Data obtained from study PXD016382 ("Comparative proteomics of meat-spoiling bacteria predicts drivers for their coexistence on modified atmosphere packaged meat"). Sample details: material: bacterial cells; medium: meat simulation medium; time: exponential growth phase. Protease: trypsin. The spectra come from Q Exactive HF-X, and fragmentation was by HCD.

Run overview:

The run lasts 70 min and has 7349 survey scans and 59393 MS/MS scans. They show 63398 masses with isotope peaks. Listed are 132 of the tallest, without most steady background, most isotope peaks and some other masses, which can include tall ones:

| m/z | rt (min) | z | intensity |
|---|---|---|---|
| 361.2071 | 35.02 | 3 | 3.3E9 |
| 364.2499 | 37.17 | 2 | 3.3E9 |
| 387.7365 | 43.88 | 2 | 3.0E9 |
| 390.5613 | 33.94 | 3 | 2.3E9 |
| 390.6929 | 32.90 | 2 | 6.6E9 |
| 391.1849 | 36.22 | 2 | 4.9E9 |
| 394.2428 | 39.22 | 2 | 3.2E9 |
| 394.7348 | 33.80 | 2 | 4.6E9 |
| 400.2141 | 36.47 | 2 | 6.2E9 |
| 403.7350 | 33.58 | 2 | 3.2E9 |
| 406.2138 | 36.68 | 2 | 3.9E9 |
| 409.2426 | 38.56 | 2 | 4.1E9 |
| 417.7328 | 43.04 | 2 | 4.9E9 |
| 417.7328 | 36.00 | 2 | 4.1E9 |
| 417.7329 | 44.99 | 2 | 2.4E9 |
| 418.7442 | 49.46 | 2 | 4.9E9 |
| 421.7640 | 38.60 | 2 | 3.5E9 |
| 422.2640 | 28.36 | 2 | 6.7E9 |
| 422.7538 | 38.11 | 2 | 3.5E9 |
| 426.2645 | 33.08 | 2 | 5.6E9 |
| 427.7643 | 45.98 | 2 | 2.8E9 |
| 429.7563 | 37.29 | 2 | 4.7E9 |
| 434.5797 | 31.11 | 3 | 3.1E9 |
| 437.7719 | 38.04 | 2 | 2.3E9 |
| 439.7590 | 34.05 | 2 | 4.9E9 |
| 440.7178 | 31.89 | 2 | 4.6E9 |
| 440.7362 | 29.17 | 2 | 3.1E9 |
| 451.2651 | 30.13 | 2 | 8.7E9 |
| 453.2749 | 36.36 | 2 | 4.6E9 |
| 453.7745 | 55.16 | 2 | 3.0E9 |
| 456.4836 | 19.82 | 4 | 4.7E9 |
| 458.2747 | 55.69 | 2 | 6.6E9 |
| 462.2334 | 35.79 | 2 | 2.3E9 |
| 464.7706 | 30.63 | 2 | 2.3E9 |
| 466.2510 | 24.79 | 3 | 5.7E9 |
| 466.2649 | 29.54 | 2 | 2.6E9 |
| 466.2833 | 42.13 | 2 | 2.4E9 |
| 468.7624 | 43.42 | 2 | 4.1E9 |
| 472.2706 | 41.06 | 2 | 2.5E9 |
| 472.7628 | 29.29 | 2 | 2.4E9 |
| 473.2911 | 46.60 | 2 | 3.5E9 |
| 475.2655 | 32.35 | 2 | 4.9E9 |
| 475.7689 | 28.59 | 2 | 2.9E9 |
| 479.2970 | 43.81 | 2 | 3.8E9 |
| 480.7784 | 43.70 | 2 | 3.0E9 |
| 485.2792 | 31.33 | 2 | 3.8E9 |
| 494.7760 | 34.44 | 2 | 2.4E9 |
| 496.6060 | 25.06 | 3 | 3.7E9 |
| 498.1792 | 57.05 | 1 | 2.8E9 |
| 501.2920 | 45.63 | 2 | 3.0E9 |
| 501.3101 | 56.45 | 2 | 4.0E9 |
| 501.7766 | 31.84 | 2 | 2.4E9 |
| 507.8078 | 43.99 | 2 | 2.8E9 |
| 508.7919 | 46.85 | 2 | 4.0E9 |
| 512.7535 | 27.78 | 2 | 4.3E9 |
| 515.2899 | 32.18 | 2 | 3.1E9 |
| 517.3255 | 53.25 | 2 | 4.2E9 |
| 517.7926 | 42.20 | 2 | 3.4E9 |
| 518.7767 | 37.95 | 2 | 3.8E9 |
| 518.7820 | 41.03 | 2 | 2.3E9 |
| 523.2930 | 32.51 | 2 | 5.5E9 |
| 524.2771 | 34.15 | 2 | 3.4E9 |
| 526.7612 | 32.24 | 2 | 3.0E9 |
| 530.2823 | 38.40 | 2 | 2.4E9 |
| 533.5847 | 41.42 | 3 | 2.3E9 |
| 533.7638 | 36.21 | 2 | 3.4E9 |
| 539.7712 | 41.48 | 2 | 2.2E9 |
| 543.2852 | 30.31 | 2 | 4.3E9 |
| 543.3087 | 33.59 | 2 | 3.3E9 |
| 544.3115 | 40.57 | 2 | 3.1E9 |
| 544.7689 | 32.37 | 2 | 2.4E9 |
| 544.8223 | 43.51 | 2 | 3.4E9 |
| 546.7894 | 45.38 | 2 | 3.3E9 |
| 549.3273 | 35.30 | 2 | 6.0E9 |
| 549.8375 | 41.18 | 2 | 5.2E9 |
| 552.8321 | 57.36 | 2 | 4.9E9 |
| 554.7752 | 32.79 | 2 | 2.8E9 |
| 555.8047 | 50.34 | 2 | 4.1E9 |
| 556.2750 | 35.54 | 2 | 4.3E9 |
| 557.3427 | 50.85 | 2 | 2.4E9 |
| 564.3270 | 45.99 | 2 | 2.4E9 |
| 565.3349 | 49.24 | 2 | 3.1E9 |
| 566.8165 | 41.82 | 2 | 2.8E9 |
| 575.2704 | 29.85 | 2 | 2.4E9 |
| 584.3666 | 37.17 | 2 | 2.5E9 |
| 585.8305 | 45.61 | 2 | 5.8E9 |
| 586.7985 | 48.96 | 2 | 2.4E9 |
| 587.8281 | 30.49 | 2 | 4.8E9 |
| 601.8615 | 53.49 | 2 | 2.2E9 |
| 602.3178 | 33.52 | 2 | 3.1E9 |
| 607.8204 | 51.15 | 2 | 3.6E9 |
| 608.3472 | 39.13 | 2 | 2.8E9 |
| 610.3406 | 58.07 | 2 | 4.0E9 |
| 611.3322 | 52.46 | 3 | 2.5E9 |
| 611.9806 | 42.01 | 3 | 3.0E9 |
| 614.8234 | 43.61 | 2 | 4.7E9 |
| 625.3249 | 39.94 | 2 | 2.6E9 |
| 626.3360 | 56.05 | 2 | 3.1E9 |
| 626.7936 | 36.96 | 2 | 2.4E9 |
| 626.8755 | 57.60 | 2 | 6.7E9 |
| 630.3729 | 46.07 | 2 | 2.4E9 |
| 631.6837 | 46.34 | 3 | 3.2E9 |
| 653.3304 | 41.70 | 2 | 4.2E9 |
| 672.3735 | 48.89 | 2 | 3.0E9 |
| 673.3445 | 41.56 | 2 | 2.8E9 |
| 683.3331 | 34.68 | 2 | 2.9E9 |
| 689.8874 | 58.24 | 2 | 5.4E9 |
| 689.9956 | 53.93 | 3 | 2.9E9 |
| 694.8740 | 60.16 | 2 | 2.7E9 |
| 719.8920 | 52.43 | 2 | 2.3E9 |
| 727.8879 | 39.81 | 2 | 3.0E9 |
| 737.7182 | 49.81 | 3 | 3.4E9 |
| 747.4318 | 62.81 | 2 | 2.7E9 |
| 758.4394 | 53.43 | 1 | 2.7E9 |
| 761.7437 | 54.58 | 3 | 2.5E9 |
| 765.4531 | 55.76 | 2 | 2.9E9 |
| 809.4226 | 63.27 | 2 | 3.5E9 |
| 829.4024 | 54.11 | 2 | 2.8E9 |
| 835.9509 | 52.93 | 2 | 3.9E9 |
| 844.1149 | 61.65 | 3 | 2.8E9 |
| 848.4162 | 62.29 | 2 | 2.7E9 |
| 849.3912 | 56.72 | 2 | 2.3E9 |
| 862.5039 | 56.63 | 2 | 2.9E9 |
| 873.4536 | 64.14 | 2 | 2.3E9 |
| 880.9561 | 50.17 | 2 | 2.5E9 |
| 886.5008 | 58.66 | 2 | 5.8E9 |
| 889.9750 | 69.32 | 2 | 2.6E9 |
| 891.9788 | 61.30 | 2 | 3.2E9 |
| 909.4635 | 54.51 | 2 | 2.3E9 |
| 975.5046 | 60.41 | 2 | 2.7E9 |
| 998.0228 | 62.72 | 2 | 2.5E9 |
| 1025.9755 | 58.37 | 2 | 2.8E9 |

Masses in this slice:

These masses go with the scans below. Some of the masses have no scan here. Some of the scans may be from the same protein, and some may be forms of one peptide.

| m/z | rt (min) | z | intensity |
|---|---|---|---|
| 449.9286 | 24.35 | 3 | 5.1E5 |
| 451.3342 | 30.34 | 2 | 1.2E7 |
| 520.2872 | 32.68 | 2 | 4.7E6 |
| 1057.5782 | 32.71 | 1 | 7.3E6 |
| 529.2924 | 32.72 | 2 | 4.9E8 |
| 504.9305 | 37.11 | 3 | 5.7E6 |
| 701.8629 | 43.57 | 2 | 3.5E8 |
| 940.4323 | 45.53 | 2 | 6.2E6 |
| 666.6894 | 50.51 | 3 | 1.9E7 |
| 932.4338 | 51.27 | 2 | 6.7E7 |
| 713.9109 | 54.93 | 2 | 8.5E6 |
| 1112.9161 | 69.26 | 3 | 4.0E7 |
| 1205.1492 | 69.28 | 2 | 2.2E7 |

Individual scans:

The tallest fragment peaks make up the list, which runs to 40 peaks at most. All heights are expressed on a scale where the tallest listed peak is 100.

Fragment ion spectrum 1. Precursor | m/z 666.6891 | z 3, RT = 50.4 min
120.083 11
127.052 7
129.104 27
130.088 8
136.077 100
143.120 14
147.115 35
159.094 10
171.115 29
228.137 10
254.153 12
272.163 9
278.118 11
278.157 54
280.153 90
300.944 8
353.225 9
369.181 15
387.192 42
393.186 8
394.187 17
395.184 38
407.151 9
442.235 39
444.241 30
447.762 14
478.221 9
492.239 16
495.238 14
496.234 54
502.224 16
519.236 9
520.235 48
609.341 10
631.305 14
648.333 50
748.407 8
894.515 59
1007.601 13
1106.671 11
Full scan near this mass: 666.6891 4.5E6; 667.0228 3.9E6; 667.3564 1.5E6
Fragment ions: {"y1": 147.115, "y8": 894.515, "y8^2": 447.762, "y9": 1007.601, "y10": 1106.671, "y17^3": 609.341, "y1-H2O": 129.104, "y1-NH3": 130.088, "Imm-Y": 136.077}
Potential peptides:
1. GDYNGGTVQVIPHITDAIK [60%]
Protein: CTP synthase (pyrG, A0A9Q3SX49), if the peptide is right

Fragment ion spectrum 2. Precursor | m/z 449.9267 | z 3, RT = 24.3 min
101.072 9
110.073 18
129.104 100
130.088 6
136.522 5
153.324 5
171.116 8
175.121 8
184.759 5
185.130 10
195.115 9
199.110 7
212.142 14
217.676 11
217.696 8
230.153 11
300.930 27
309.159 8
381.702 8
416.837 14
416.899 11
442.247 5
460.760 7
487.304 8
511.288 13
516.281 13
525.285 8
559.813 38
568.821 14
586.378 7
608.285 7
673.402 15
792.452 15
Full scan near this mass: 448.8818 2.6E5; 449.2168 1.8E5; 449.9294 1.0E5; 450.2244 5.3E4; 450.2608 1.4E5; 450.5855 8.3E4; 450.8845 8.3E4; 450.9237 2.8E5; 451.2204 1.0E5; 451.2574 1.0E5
Fragment ions: {"y1": 175.121, "y4": 487.304, "y5": 586.378, "y6": 673.402, "y9^2": 511.288, "y10^2": 559.813, "b2": 230.153, "b7^2": 381.702, "y7-H2O": 792.452, "y8-H2O^2": 460.760, "b2-H2O": 212.142, "internal PT[Dehydrated]Q": 309.159, "Imm-Q": 101.072, "Imm-H": 110.073}
Potential peptides:
1. TKPT[Dehydrated]QHSVAQLR [35%]
2. TKPTQHS[Dehydrated]VAQLR [30%]
Protein: CTP synthase (pyrG, A0A9Q3SX49), if the peptide is right

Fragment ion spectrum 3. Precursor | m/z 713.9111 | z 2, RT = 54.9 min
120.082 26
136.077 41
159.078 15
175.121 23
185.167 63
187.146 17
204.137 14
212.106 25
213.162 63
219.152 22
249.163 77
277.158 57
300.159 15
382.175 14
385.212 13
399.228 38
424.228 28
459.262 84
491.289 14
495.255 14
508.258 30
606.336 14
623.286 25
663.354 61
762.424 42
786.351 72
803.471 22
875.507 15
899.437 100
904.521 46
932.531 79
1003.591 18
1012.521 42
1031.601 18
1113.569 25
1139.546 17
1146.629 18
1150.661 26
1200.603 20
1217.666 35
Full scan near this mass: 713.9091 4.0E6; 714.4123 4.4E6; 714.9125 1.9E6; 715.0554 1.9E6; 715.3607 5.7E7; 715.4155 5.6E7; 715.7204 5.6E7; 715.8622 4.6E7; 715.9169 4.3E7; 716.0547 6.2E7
Fragment ions: {"y2": 204.137, "y5": 491.289, "y9": 803.471, "y10": 904.521, "y11": 1003.591, "y12": 1150.661, "b2": 277.158, "b3": 424.228, "b5-H2O": 606.336, "b6-H2O": 663.354, "a2": 249.163, "Imm-F": 120.082, "Imm-Y": 136.077}
Potential peptides:
1. YIFVTGGVVSSLGK [90%]
Protein: CTP synthase (pyrG, A0A9Q3SX49)

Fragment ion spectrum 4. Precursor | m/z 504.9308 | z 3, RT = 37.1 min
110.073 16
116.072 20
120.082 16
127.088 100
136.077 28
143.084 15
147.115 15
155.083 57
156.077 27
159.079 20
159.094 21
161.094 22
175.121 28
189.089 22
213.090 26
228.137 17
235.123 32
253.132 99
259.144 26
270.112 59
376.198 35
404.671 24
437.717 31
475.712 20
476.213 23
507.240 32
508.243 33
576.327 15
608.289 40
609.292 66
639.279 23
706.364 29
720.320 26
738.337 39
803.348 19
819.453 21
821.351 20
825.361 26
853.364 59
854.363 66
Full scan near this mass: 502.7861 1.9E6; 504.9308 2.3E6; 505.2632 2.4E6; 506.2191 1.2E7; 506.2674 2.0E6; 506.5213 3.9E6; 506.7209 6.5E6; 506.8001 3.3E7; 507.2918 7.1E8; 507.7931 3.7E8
Fragment ions: {"y1": 156.077, "y2": 253.132, "b7": 720.320, "b8": 821.351, "b8-H2O": 803.348, "Imm-H": 110.073, "Imm-Y": 136.077}
Potential peptides:
1. RGDYNGGTVQVIPH [60%]
Protein: CTP synthase (pyrG, A0A9Q3SX49), if the peptide is right

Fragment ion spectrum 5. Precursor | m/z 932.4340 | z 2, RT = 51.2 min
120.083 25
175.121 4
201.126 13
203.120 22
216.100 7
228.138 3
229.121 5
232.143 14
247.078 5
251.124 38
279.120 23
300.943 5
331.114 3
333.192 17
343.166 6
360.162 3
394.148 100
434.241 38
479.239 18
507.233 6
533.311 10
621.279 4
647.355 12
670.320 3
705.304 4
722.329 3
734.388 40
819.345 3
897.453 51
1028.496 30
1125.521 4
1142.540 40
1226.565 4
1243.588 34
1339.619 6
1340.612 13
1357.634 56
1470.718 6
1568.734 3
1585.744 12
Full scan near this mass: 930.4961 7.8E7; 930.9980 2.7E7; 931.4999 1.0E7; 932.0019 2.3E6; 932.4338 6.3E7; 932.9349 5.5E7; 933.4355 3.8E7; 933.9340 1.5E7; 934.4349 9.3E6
Fragment ions: {"y1": 175.121, "y2": 232.143, "y3": 333.192, "y4": 434.241, "y5": 533.311, "y6": 647.355, "y7": 734.388, "y8": 897.453, "y9": 1028.496, "y10": 1142.540, "y11": 1243.588, "y12": 1357.634, "y13": 1470.718, "y14": 1585.744, "b2": 279.120, "b3": 394.148, "b4": 507.233, "b5": 621.279, "b6": 722.329, "y10-NH3": 1125.521, "y11-NH3": 1226.565, "y12-H2O": 1339.619, "y12-NH3": 1340.612, "y12-H2O^2": 670.320, "y14-NH3": 1568.734, "b6-NH3": 705.304, "b7-NH3": 819.345, "a2": 251.124, "a4": 479.239, "internal VT": 201.126, "internal NT": 216.100, "internal IN": 228.138, "internal DI": 229.121, "internal MD": 247.078, "internal DIN": 343.166, "internal MDI": 360.162, "Imm-F": 120.083}
Potential peptides:
1. FMDINTNMYSNVTTGR [99%]
Protein: CTP synthase (pyrG, A0A9Q3SX49)

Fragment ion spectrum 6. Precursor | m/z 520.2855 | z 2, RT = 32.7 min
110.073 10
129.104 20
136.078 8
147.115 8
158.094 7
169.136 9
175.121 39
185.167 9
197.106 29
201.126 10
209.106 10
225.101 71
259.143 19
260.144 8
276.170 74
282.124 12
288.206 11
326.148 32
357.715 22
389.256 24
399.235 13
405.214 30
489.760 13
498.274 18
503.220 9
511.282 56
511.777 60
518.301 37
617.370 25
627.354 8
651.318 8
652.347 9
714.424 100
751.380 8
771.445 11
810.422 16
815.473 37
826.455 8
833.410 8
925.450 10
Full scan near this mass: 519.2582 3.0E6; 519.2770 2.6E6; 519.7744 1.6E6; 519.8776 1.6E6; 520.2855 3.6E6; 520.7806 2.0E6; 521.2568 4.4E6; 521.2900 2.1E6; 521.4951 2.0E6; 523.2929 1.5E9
Fragment ions: {"y1": 175.121, "y2": 276.170, "y3": 389.256, "y4": 518.301, "y5": 617.370, "y6": 714.424, "y6^2": 357.715, "y7^2": 399.235, "b3": 326.148, "b6": 651.318, "y1-NH3": 158.094, "y2-NH3": 259.143, "b2-H2O": 225.101, "precursor-H2O^2": 511.282, "precursor-NH3^2": 511.777}
Potential peptides:
1. QNT[Dehydrated]PVEITR [35%]
Protein: DEAD-box ATP-dependent RNA helicase CshA (cshA, A0A9Q3XVN4), if the peptide is right

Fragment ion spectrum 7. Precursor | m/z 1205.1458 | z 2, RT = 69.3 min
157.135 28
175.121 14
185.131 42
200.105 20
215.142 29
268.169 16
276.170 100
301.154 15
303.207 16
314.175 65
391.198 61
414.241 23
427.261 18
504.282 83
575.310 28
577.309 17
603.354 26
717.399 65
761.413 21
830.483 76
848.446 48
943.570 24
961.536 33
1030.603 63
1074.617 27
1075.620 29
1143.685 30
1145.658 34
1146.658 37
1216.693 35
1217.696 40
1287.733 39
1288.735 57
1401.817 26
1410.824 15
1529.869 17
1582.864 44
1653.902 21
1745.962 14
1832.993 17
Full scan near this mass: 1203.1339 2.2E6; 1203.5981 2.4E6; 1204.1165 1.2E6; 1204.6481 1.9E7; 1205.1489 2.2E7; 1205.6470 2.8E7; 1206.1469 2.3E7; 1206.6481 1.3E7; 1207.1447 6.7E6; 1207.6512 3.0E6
Fragment ions: {"y5": 575.310, "y7": 761.413, "y8": 848.446, "y9": 961.536, "y10": 1074.617, "y11": 1145.658, "y12": 1216.693, "y13": 1287.733, "y15": 1529.869, "y18": 1832.993, "b2": 215.142, "b4": 414.241, "b5": 577.309, "b3-H2O": 268.169, "internal TAQ": 301.154, "internal Q[Deamidated]LA": 314.175, "y10 M+1": 1075.620, "y11 M+1": 1146.658, "y12 M+1": 1217.696, "y13 M+1": 1288.735}
Potential peptides:
1. LTAQYSSEQ[Deamidated]LAAALLSSVADLEK [70%]
2. LTAQYSSEQLAAALLSSVADLEK picked at isotope +1 [20%]
Protein: DEAD-box ATP-dependent RNA helicase CshA (cshA, A0A9Q3XVN4)

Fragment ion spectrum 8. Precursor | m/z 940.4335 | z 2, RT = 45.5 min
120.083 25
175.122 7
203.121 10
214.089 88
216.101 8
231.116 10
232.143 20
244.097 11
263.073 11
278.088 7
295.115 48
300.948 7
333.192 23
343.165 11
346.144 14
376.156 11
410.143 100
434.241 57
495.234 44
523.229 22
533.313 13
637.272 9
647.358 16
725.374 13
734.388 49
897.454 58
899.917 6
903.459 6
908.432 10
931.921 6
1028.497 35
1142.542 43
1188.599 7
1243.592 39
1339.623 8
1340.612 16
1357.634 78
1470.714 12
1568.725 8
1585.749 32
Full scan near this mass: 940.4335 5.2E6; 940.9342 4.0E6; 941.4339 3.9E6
Compared with scan 5, the neutral mass is about 16.00 Da heavier. The peaks in common include that scan's y7, y8, y9, y10, y11, y12, y13 and y14. Moved by the same mass: that scan's b2 to 295.115, b3 to 410.143, b4 to 523.229, b5 to 637.272.
Fragment ions: {"y1": 175.122, "y2": 232.143, "y3": 333.192, "y4": 434.241, "y5": 533.313, "y6": 647.358, "y7": 734.388, "y8": 897.454, "y9": 1028.497, "y10": 1142.542, "y11": 1243.592, "y12": 1357.634, "y13": 1470.714, "y14": 1585.749, "b2": 295.115, "b3": 410.143, "b4": 523.229, "b5": 637.272, "y12-H2O": 1339.623, "y12-NH3": 1340.612, "y14-NH3": 1568.725, "b2-CH4SO": 231.116, "b3-CH4SO": 346.144, "a4": 495.234, "precursor-CH4SO^2": 908.432, "precursor-NH3^2": 931.921, "internal NT": 216.101, "internal M[Oxidation]D": 263.073, "internal DIN": 343.165, "internal M[Oxidation]DI": 376.156, "Imm-F": 120.083}
Potential peptides:
1. FM[Oxidation]DINTNMYSNVTTGR [99%]
Protein: CTP synthase (pyrG, A0A9Q3SX49)

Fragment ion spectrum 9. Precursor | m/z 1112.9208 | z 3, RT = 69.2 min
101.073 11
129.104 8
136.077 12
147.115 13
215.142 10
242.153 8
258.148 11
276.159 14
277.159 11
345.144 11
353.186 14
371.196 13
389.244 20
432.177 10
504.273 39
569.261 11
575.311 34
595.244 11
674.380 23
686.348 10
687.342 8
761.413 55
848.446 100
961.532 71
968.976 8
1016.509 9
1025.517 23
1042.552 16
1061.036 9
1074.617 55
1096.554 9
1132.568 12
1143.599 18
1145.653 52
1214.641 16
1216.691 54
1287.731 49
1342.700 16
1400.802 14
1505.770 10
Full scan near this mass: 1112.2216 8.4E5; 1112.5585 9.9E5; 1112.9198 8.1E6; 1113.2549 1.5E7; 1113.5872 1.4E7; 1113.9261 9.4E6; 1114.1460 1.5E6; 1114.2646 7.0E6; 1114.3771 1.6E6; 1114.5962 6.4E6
Fragment ions: {"y1": 147.115, "y2": 276.159, "y3": 389.244, "y4": 504.273, "y5": 575.311, "y6": 674.380, "y7": 761.413, "y8": 848.446, "y9": 961.532, "y10": 1074.617, "y11": 1145.653, "y12": 1216.691, "y13": 1287.731, "b3": 371.196, "b6": 686.348, "b9": 1042.552, "b10": 1143.599, "b11": 1214.641, "b12": 1342.700, "b13": 1505.770, "b17^2": 968.976, "b18^2": 1025.517, "b19^2": 1061.036, "b20^2": 1096.554, "y1-H2O": 129.104, "y2-H2O": 258.148, "b3-H2O": 353.186, "b5-H2O": 569.261, "b18-H2O^2": 1016.509, "a2": 215.142, "internal IQ": 242.153, "internal QSE": 345.144, "internal SSEQ": 432.177, "Imm-Q": 101.073, "Imm-Y": 136.077}
Potential peptides:
1. EIQSEVDKLTAQYSSEQLAAALLSSVADLEK [99%]
Protein: DEAD-box ATP-dependent RNA helicase CshA (cshA, A0A9Q3XVN4)

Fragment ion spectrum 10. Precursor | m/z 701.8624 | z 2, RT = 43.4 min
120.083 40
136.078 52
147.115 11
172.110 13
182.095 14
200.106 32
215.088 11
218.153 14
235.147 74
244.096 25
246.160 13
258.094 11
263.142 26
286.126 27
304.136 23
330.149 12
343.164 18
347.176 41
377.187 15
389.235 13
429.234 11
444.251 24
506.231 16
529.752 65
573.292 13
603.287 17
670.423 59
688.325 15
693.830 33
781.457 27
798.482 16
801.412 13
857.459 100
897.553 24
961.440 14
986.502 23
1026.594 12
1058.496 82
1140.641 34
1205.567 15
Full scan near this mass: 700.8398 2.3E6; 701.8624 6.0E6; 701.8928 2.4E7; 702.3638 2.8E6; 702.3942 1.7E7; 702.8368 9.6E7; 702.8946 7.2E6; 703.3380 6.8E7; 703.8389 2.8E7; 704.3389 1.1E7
Fragment ions: {"y2": 246.160, "y8": 857.459, "y8^2": 429.234, "y9": 986.502, "b3": 304.136, "b2-H2O": 215.088, "b3-H2O": 286.126}
Potential peptides:
1. MTALEPASLQDAR [90%]
Protein: DEAD-box ATP-dependent RNA helicase CshA (cshA, A0A9Q3XVN4)
Looks chimeric with: YVNEVQPALIEK, charge 2, m/z 701.89; its peaks: y1 147.115, b2 263.142, b3 377.187, b4 506.231, y6 670.423, y7 798.482, y8 897.553, y9 1026.594, y10 1140.641

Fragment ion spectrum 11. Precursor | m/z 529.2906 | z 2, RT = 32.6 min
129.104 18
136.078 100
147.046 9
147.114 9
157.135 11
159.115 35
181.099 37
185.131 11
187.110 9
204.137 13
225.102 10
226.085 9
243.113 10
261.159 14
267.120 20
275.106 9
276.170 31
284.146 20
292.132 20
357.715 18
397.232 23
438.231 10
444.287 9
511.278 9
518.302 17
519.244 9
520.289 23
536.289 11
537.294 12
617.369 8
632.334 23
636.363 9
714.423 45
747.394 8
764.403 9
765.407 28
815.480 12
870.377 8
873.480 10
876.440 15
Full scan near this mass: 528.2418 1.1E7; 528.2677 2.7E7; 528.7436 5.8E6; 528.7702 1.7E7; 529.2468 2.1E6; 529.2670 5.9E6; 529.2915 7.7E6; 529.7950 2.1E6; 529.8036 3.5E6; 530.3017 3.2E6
Fragment ions: {"y2": 276.170, "y4": 518.302, "y5": 617.369, "y6": 714.423, "y6^2": 357.715, "b2": 243.113, "b2-H2O": 225.102, "b2-NH3": 226.085, "b7-H2O": 764.403, "precursor-H2O^2": 520.289}
Potential peptides:
1. QNTPVEITR [99%]
Protein: DEAD-box ATP-dependent RNA helicase CshA (cshA, A0A9Q3XVN4)

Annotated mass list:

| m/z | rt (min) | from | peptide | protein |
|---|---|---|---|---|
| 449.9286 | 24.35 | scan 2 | TKPT[Dehydrated]QHSVAQLR (only a guess) | pyrG, if the peptide is right |
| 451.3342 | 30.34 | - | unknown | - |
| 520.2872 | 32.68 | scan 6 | QNT[Dehydrated]PVEITR (only a guess) | cshA, if the peptide is right |
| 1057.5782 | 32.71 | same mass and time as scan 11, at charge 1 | QNTPVEITR | cshA |
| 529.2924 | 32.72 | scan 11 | QNTPVEITR | cshA |
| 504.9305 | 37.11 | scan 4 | RGDYNGGTVQVIPH (uncertain) | pyrG, if the peptide is right |
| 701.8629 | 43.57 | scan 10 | MTALEPASLQDAR | cshA |
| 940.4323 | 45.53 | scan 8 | FM[Oxidation]DINTNMYSNVTTGR | pyrG |
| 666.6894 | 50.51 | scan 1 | GDYNGGTVQVIPHITDAIK (uncertain) | pyrG, if the peptide is right |
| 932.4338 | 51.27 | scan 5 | FMDINTNMYSNVTTGR | pyrG |
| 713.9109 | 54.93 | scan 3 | YIFVTGGVVSSLGK | pyrG |
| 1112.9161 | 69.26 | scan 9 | EIQSEVDKLTAQYSSEQLAAALLSSVADLEK | cshA |
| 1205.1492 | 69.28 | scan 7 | LTAQYSSEQ[Deamidated]LAAALLSSVADLEK (uncertain) | cshA |

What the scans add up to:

- Scans 3, 5 and 8: 2 peptides of CTP synthase (pyrG, A0A9Q3SX49). These scans cover residues 8-21 and 82-97 of its 538 residues. Scans 1, 2 and 4 may belong here too.
- Scans 7, 9, 10 and 11: 4 peptides of DEAD-box ATP-dependent RNA helicase CshA (cshA, A0A9Q3XVN4). These scans cover residues 362-374 and 396-435 of its 538 residues. Scan 6 may belong here too.